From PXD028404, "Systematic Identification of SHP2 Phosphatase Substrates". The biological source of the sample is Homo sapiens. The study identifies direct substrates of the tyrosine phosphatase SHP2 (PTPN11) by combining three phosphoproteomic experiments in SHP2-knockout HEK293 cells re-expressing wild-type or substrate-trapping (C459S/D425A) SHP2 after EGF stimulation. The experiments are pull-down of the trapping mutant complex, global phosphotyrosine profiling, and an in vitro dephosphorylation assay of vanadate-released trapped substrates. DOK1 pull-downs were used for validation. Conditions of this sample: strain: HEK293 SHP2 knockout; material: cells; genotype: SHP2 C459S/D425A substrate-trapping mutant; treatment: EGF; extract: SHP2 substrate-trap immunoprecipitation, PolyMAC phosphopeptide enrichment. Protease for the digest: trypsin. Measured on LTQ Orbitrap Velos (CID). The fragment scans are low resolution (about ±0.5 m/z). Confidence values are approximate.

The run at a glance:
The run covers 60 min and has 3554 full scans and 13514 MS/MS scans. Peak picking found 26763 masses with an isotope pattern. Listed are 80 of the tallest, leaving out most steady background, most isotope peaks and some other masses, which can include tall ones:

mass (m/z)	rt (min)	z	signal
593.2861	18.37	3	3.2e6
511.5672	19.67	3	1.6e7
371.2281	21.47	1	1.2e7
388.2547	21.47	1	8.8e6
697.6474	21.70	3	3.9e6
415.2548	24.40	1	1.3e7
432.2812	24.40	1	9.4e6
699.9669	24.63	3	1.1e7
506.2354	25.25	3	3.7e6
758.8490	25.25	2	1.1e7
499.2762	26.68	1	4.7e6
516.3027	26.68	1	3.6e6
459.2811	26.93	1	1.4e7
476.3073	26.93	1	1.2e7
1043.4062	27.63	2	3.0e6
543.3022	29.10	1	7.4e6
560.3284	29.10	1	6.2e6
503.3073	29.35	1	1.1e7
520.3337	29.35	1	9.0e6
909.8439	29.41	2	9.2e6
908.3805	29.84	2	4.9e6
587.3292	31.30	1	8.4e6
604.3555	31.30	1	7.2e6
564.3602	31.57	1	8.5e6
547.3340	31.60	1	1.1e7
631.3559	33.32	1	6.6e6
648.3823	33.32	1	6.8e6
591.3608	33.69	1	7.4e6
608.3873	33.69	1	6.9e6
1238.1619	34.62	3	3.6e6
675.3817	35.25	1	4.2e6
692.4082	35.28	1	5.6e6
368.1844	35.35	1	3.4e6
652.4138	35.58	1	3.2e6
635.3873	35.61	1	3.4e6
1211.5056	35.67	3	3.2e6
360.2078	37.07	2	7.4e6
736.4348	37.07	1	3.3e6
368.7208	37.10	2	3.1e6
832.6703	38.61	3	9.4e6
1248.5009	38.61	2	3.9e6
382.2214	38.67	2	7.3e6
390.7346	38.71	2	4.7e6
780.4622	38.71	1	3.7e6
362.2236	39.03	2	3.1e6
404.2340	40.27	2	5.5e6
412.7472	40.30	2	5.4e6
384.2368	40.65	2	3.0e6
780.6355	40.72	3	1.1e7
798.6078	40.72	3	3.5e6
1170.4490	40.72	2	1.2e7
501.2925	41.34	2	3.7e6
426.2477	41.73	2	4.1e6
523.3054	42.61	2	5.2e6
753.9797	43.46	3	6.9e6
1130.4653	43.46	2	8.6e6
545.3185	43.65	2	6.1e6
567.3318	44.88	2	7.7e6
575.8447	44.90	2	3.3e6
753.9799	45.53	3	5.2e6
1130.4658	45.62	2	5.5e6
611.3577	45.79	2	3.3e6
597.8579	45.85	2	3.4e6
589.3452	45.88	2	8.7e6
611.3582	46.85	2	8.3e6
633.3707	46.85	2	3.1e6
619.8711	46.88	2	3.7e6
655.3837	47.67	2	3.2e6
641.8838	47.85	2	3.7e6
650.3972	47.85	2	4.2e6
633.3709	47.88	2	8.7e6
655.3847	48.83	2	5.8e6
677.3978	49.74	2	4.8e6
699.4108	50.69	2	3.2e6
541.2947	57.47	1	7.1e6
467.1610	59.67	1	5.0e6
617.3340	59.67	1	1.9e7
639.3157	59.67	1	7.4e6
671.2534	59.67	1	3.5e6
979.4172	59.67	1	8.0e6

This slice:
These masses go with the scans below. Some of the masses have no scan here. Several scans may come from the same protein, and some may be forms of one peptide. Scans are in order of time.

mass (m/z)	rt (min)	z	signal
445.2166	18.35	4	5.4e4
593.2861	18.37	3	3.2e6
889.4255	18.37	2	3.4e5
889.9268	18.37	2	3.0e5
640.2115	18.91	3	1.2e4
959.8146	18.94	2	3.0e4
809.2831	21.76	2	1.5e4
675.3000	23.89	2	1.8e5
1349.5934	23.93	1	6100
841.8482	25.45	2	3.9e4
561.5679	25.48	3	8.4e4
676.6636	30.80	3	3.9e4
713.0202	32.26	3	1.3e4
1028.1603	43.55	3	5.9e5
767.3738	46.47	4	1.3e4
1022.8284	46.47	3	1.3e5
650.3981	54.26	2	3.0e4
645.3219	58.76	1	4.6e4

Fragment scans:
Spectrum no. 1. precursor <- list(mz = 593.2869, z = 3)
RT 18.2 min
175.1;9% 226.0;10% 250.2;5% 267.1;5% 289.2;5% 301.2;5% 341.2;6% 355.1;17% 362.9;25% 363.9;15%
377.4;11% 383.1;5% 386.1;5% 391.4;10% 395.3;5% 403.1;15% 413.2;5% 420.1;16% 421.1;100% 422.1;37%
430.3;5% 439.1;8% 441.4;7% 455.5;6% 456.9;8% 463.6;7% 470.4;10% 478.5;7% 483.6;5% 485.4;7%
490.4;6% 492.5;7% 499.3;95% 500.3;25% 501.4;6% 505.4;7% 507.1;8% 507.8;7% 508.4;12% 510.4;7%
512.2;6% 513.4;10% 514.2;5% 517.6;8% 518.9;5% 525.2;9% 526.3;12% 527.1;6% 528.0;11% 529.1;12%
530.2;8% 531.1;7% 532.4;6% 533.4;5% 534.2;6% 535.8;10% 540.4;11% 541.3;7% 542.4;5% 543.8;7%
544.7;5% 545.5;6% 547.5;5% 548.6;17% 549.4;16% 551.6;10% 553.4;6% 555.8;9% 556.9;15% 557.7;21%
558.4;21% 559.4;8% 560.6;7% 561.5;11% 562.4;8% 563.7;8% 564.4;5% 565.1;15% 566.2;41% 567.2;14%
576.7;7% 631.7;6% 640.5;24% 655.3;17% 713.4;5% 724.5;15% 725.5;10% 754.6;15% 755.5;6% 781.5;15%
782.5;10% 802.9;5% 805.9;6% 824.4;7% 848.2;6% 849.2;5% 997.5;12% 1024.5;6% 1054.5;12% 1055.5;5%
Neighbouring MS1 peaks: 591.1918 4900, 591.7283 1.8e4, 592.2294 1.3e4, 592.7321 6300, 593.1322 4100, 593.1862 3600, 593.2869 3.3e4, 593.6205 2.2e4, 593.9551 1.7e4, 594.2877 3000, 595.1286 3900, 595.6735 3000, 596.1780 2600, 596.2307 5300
ID: APSRQDVY[Phospho]GPQPQVR - near certain, 99%
Explained peaks: 175.1 is y1, 499.3 is y4, 724.5 is y6, 362.9 is y6^2, 781.5 is y7, 391.4 is y7^2, 1024.5 is y8, 540.4 is b5, 655.3 is b6, 754.6 is b7, 997.5 is b8, 1054.5 is b9, 528.0 is b9^2, 640.5 is b11^2, 395.3 is b4-17, 500.3 is y4 isotope, 755.5 is b7 isotope, 782.5 is y7 isotope, 1055.5 is b9 isotope

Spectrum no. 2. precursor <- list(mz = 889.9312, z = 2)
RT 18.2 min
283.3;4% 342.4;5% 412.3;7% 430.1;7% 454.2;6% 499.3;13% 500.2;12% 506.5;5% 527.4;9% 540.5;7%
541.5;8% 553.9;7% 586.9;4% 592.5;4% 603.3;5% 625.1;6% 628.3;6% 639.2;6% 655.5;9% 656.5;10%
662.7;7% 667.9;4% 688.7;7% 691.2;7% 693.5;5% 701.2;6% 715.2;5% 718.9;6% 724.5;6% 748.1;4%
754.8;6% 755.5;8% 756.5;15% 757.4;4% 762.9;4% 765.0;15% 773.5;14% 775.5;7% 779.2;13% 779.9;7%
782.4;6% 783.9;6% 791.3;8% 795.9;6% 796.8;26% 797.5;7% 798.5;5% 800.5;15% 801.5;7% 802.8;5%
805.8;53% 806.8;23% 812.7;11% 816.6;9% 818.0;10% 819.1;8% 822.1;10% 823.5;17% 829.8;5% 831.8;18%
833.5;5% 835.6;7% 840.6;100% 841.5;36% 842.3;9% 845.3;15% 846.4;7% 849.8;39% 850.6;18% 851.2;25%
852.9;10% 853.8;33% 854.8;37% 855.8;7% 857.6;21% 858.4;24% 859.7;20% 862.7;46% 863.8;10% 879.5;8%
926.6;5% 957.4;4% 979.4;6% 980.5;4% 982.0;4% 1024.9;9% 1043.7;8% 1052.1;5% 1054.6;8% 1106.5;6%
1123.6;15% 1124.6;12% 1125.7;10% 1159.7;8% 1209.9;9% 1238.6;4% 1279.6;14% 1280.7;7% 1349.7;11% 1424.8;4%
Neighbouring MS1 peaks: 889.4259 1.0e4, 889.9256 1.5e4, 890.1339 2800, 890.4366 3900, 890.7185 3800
ID: APSRQDVY[Phospho]GPQPQVR selected as M+1 - near certain, 99%
Explained peaks: 499.3 is y4, 724.5 is y6, 1123.6 is y9, 1238.6 is y10, 805.8 is y13^2, 853.8 is y14^2, 412.3 is b4, 540.5 is b5, 655.5 is b6, 1054.6 is b9, 1279.6 is b11, 1106.5 is y9-17, 1349.7 is y11-17, 979.4 is b8-18, 1124.6 is y9 isotope, 1280.7 is b11 isotope

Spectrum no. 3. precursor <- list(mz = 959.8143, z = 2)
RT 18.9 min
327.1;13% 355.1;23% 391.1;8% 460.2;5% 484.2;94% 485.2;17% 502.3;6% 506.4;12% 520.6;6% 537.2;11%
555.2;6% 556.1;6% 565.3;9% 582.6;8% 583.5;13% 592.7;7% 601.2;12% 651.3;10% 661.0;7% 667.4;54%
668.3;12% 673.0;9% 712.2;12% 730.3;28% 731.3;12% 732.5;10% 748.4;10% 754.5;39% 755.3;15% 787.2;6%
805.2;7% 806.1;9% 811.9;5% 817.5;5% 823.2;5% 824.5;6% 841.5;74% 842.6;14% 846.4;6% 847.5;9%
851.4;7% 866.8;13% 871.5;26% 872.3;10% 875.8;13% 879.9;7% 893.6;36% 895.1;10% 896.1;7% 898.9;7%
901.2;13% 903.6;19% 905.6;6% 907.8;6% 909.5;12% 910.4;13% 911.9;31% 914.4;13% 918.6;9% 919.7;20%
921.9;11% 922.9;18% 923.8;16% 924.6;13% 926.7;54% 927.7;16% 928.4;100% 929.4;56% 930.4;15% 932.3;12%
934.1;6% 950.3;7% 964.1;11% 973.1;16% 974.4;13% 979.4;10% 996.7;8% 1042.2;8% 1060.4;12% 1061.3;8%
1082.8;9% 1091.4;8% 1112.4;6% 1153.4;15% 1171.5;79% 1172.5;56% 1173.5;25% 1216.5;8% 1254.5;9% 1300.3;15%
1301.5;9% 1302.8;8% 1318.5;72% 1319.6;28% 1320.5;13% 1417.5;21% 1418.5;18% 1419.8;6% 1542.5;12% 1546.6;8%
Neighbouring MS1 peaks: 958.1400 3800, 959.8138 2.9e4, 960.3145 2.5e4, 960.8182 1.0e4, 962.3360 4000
ID: EY[+79.9663]EVM[+15.9949]Y[+79.9663]SSSC[+58.0055]ETTR - very likely, 90%
Explained peaks: 506.4 is y4, 667.4 is y5, 754.5 is y6, 841.5 is y7, 928.4 is y8, 1171.5 is y9, 1318.5 is y10, 1417.5 is y11, 1546.6 is y12, 502.3 is b3, 601.2 is b4, 748.4 is b5, 1542.5 is b11, 824.5 is y7-17, 1153.4 is y9-18, 355.1 is b2-18, 484.2 is b3-18, 730.3 is b5-18, 1060.4 is b7-18, 485.2 is b3-18 isotope, 668.3 is y5 isotope, 731.3 is b5-18 isotope, 755.3 is y6 isotope, 842.6 is y7 isotope, 929.4 is y8 isotope, 1061.3 is b7-18 isotope, 1172.5 is y9 isotope, 1319.6 is y10 isotope, 1418.5 is y11 isotope

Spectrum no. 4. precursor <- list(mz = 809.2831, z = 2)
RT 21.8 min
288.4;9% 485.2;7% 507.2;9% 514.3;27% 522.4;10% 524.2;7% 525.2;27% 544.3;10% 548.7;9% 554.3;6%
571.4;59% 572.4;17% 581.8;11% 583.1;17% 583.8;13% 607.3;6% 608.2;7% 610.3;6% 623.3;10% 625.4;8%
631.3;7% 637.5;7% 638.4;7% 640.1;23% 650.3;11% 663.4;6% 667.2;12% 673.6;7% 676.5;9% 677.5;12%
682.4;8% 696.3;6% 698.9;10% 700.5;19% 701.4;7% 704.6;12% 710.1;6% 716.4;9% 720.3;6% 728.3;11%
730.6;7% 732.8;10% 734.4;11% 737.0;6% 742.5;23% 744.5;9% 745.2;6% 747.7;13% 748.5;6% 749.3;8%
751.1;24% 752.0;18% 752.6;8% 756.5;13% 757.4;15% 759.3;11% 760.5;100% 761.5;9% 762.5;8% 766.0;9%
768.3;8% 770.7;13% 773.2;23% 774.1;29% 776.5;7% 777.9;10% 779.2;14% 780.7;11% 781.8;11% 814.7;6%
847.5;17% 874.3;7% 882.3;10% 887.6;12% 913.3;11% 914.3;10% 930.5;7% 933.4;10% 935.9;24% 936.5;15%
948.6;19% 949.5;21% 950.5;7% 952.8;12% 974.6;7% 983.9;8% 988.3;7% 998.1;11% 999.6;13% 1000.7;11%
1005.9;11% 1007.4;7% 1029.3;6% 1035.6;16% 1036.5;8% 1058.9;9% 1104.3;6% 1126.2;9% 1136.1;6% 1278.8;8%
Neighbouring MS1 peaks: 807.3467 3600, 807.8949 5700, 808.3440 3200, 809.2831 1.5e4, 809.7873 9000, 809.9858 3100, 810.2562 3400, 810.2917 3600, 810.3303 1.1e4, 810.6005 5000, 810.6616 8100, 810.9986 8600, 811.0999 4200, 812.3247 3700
ID: S[Phospho]GDY[Phospho]STM[Oxidation]EGPELR - very likely, 95%
Explained peaks: 288.4 is y2, 514.3 is y4, 571.4 is y5, 700.5 is y6, 847.5 is y7, 948.6 is y8, 1035.6 is y9, 583.1 is b4, 1104.3 is b9, 554.3 is y5-17, 682.4 is y6-18, 930.5 is y8-18, 485.2 is b4-98, 1029.3 is b8-18, 760.5 is precursor-98^2, 572.4 is y5 isotope, 701.4 is y6 isotope, 1036.5 is y9 isotope

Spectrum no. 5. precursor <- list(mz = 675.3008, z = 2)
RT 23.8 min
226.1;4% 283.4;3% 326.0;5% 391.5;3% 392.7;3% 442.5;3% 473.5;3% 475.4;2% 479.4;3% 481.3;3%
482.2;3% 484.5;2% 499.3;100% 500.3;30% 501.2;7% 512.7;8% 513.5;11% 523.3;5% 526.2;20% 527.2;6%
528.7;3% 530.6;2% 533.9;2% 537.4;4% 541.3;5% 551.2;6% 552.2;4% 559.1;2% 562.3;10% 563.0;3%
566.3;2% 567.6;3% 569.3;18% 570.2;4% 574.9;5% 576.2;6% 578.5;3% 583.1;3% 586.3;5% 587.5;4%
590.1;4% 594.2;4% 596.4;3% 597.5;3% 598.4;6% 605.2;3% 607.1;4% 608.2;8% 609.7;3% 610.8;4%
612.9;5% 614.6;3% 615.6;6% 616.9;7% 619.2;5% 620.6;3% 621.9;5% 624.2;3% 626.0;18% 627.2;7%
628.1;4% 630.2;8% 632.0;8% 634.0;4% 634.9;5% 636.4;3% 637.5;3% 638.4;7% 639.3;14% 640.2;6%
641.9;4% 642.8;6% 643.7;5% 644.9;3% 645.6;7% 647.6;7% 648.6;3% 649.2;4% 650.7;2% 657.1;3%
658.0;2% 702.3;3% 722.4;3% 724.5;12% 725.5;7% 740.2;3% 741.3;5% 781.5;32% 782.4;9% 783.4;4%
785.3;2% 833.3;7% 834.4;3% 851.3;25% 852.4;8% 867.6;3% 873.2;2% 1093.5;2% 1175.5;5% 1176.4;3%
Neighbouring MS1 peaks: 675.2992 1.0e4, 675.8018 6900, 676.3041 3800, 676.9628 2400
Compared with scan 1, the neutral mass is about 428.25 Da lighter. Recurring here: scan 1's y4, y6 and y7. Shifted by that mass: that scan's b7 to 326.0 (b3 here), b8 to 569.3 (b4 here), b9 to 626.0 (b5 here).
ID: [Gln->pyro-Glu]-QDVY[Phospho]GPQPQVR - near certain, 99%
Explained peaks: 499.3 is y4, 724.5 is y6, 781.5 is y7, 512.7 is y8^2, 562.3 is y9^2, 326.0 is b3, 569.3 is b4, 626.0 is b5, 851.3 is b7, 1175.5 is b10, 481.3 is y4-18, 551.2 is b4-18, 608.2 is b5-18, 833.3 is b7-18, 541.3 is a4, 500.3 is y4 isotope, 570.2 is b4 isotope, 725.5 is y6 isotope, 782.4 is y7 isotope, 852.4 is b7 isotope, 1176.4 is b10 isotope

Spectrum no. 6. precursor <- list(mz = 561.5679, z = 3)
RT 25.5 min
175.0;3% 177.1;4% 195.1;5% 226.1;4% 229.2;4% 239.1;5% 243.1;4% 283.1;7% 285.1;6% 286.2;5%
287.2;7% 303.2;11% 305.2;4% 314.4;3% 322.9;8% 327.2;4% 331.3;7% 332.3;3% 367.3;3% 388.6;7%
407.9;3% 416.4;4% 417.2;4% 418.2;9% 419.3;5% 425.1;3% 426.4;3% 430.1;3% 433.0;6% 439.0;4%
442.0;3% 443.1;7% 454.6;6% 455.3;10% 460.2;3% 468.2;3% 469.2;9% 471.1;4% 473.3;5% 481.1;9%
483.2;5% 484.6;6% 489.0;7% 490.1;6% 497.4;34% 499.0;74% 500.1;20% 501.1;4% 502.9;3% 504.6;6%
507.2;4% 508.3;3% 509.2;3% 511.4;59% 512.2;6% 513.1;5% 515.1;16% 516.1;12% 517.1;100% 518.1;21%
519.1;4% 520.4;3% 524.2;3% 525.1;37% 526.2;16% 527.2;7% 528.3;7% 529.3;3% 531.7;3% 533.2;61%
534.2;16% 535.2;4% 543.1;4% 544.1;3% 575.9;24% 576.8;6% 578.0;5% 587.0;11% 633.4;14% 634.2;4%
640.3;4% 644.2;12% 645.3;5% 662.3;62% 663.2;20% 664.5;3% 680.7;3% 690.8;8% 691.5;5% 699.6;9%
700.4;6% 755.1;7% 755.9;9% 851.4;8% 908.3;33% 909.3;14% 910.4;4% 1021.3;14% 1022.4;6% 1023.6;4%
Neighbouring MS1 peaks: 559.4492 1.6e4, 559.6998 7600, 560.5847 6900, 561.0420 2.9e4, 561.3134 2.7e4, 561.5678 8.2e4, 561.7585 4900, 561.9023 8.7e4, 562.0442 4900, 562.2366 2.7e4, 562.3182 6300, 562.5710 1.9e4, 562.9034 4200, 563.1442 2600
ID: FHPEPY[Phospho]GLEDDQR - near certain, 99%
Explained peaks: 303.2 is y2, 418.2 is y3, 533.2 is y4, 662.3 is y5, 587.0 is y9^2, 699.6 is y11^2, 851.4 is b6, 908.3 is b7, 1021.3 is b8, 511.4 is b8^2, 575.9 is b9^2, 633.4 is b10^2, 515.1 is y4-18, 644.2 is y5-18, 690.8 is b11^2 or y11-18^2, 534.2 is y4 isotope, 663.2 is y5 isotope, 909.3 is b7 isotope, 1022.4 is b8 isotope

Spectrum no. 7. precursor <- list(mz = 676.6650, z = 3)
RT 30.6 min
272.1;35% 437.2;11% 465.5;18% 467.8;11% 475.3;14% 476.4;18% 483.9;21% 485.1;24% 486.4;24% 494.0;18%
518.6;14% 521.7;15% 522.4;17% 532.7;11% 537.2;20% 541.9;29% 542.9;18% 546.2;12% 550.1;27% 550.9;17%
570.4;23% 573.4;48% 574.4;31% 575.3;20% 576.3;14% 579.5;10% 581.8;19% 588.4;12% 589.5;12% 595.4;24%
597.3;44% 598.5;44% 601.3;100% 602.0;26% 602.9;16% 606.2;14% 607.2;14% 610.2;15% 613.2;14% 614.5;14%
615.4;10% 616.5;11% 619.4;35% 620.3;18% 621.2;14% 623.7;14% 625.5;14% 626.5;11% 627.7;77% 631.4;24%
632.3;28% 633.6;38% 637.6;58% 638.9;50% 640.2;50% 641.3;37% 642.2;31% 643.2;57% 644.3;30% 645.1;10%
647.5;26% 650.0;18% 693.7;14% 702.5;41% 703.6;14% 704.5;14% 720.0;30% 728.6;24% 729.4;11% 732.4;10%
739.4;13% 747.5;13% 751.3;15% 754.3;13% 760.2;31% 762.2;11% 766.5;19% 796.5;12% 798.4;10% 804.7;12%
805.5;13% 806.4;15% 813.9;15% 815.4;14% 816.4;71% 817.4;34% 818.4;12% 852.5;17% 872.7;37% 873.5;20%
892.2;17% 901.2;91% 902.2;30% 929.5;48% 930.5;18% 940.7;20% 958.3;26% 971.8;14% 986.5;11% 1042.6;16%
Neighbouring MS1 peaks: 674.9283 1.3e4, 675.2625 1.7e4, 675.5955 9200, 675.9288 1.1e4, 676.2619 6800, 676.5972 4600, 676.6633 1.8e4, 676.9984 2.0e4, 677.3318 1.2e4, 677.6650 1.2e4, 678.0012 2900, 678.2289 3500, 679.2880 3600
ID: LNGPQDHSHLLY[Phospho]STIPR - near certain, 99%
Explained peaks: 272.1 is y2, 486.4 is y4, 573.4 is y5, 816.4 is y6, 929.5 is y7, 1042.6 is y8, 521.7 is y8^2, 702.5 is y11^2, 760.2 is y12^2, 872.7 is y14^2, 901.2 is y15^2, 601.3 is y15^3, 762.2 is b7, 986.5 is b9, 494.0 is b9^2, 728.6 is b12^2, 817.4 is y6 isotope, 930.5 is y7 isotope

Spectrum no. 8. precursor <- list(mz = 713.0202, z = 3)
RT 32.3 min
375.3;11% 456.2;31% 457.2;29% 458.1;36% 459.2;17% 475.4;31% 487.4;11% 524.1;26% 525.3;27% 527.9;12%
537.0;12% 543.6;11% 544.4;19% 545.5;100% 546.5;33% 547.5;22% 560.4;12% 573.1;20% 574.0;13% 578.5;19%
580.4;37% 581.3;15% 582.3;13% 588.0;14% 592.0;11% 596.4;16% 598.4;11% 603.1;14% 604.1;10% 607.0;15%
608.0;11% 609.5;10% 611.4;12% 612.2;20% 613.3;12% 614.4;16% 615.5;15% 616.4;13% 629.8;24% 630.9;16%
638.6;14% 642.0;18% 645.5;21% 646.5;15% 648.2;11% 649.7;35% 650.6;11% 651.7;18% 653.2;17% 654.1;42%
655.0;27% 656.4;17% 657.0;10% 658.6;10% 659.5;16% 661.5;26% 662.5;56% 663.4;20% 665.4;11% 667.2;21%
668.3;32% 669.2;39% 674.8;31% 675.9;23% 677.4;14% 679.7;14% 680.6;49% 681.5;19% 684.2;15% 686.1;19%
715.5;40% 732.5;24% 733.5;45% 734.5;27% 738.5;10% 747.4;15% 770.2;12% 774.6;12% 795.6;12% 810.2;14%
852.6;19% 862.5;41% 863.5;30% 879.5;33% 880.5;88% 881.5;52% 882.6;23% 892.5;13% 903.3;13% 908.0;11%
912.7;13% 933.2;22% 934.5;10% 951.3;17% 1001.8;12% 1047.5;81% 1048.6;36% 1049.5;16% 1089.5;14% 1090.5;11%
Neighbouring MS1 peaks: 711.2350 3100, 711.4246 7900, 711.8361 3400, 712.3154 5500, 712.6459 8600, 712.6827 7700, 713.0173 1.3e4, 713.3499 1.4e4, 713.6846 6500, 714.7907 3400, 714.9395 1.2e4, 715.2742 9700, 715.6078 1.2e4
ID: VRVS[Phospho]PQDANPLM[Oxidation]AN[Deamidated]GTLTR - very likely, 85%
Explained peaks: 662.5 is y6, 733.5 is y7, 880.5 is y8, 603.1 is y11^2, 638.6 is y12^2, 747.4 is b6, 862.5 is b7, 1047.5 is b9, 738.5 is b13^2, 475.4 is b9-98^2, 580.4 is b11-98^2, 654.1 is b12-98^2, 680.6 is precursor-98^3, 663.4 is y6 isotope, 734.5 is y7 isotope, 881.5 is y8 isotope, 1048.6 is b9 isotope

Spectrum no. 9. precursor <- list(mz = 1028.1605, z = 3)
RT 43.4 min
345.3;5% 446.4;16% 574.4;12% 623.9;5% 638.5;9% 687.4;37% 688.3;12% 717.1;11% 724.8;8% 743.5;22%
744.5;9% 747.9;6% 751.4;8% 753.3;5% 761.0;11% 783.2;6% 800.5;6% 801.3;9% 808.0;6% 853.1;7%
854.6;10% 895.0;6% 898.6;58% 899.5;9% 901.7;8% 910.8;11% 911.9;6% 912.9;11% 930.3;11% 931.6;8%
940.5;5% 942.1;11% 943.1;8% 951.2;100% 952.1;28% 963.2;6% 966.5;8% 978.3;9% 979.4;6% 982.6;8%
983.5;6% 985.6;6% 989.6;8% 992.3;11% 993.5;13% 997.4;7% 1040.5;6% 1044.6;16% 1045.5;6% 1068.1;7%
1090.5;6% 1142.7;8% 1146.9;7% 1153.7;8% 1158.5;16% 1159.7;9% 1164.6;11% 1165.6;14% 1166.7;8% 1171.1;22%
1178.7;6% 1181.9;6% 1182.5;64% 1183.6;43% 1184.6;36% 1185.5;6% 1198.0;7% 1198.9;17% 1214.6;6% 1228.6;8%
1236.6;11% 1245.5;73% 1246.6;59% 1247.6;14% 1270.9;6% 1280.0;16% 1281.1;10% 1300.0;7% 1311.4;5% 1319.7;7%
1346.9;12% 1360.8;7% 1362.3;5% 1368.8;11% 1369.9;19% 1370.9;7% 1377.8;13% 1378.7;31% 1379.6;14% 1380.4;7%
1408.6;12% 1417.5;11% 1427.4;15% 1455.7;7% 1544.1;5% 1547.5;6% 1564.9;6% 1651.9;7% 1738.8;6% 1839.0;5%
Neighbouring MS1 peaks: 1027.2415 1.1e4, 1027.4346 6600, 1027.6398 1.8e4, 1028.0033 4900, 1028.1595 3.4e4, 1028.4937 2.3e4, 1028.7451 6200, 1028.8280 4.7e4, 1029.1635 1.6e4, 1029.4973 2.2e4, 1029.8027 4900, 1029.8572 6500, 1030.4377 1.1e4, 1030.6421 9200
ID: TVQPVAM[Oxidation]GPDGLPVDASSVSNNY[Phospho]IQTLGR - near certain, 99%
Explained peaks: 345.3 is y3, 446.4 is y4, 574.4 is y5, 687.4 is y6, 930.3 is y7, 1044.6 is y8, 1158.5 is y9, 1245.5 is y10, 853.1 is y15^2, 951.2 is y17^2, 1280.0 is y24^2, 1377.8 is y26^2, 743.5 is b7, 800.5 is b8, 1182.5 is b12, 1378.7 is b14, 1564.9 is b16, 1651.9 is b17, 1738.8 is b18, 963.2 is b20^2, 1198.9 is b23^2, 1369.9 is b26^2, 1228.6 is y10-17, 942.1 is y17-18^2, 1368.8 is y26-18^2, 1164.6 is b12-18, 1165.6 is b12-17, 1068.1 is b22-18^2, 688.3 is y6 isotope, 744.5 is b7 isotope, 1045.5 is y8 isotope, 1159.7 is y9 isotope, 1166.7 is b12-17 isotope, 1183.6 is b12 isotope, 1246.6 is y10 isotope, 1379.6 is b14 isotope

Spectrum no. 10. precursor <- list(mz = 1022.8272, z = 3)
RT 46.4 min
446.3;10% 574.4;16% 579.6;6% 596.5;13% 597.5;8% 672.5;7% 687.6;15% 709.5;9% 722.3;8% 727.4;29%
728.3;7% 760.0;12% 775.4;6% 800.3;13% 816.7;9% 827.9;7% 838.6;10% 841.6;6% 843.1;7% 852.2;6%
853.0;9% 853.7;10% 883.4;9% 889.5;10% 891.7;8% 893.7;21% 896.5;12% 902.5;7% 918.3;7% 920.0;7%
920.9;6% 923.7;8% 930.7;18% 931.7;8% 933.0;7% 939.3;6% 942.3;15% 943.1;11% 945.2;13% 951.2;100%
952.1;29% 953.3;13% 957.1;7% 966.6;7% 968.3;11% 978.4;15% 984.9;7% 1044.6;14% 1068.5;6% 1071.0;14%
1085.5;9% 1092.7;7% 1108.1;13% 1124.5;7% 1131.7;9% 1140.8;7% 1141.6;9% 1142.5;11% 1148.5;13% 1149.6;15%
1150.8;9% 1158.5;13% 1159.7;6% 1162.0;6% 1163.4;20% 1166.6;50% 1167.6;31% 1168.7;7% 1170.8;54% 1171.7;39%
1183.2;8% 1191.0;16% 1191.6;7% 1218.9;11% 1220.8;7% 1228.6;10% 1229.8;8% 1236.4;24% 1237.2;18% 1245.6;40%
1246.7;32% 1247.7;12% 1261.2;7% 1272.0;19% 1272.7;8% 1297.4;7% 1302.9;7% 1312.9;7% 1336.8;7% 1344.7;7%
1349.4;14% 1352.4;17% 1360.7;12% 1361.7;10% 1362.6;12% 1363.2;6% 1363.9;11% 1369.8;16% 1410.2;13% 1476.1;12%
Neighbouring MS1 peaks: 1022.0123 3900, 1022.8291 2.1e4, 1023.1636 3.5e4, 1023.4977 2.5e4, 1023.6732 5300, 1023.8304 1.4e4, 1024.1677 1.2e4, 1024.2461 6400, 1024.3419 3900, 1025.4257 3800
Compared with scan 9, the neutral mass is about 16.00 Da lighter. Recurring here: scan 9's y4, y5, y6, y8, y9, y10 and y17^2. Moved by the same mass, divided by the ion's charge: scan 9's b7 to 727.4, b12 to 1166.6, y24^2 to 1272.0, y26^2 to 1369.8.
ID: TVQPVAMGPDGLPVDASSVSNNY[Phospho]IQTLGR - near certain, 99%
Explained peaks: 446.3 is y4, 574.4 is y5, 687.6 is y6, 1044.6 is y8, 1158.5 is y9, 1245.6 is y10, 760.0 is y13^2, 951.2 is y17^2, 1170.8 is y22^2, 1236.4 is y23^2, 1272.0 is y24^2, 1369.8 is y26^2, 596.5 is b6, 727.4 is b7, 1166.6 is b12, 1141.6 is y9-17, 1228.6 is y10-17, 709.5 is b7-18, 853.0 is y15^2 or b18-18^2, 728.3 is b7 isotope, 1159.7 is y9 isotope, 1167.6 is b12 isotope, 1229.8 is y10-17 isotope, 1246.7 is y10 isotope

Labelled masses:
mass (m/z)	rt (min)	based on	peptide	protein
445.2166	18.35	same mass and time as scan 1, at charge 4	APSRQDVY[Phospho]GPQPQVR	CTNND1
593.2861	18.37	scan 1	APSRQDVY[Phospho]GPQPQVR	CTNND1
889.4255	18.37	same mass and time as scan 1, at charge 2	APSRQDVY[Phospho]GPQPQVR	CTNND1
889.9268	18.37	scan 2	APSRQDVY[Phospho]GPQPQVR selected as M+1	CTNND1
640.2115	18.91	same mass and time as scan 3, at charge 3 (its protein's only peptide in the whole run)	EY[+79.9663]EVM[+15.9949]Y[+79.9663]SSSC[+58.0055]ETTR	LARP4 (rests on one peptide)
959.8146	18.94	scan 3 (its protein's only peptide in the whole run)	EY[+79.9663]EVM[+15.9949]Y[+79.9663]SSSC[+58.0055]ETTR	LARP4 (rests on one peptide)
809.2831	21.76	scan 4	S[Phospho]GDY[Phospho]STM[Oxidation]EGPELR	ARHGAP39
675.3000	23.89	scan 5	[Gln->pyro-Glu]-QDVY[Phospho]GPQPQVR	CTNND1
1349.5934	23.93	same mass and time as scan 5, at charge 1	[Gln->pyro-Glu]-QDVY[Phospho]GPQPQVR	CTNND1
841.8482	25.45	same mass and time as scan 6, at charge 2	FHPEPY[Phospho]GLEDDQR	CTNND1
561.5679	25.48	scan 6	FHPEPY[Phospho]GLEDDQR	CTNND1
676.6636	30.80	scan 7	LNGPQDHSHLLY[Phospho]STIPR	CTNND1
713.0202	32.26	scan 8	VRVS[Phospho]PQDANPLM[Oxidation]AN[Deamidated]GTLTR	CTNND1
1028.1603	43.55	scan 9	TVQPVAM[Oxidation]GPDGLPVDASSVSNNY[Phospho]IQTLGR	CTNND1
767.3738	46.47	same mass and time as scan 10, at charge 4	TVQPVAMGPDGLPVDASSVSNNY[Phospho]IQTLGR	CTNND1
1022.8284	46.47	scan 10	TVQPVAMGPDGLPVDASSVSNNY[Phospho]IQTLGR	CTNND1
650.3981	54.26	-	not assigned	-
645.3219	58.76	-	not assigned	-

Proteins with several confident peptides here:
- Scans 1, 2, 5, 6, 7, 8, 9 and 10: 6 peptides of Catenin delta-1 (CTNND1, O60716). These scans cover residues 44-62, 85-101, 152-180, 250-264 and 275-287 of its 968 residues.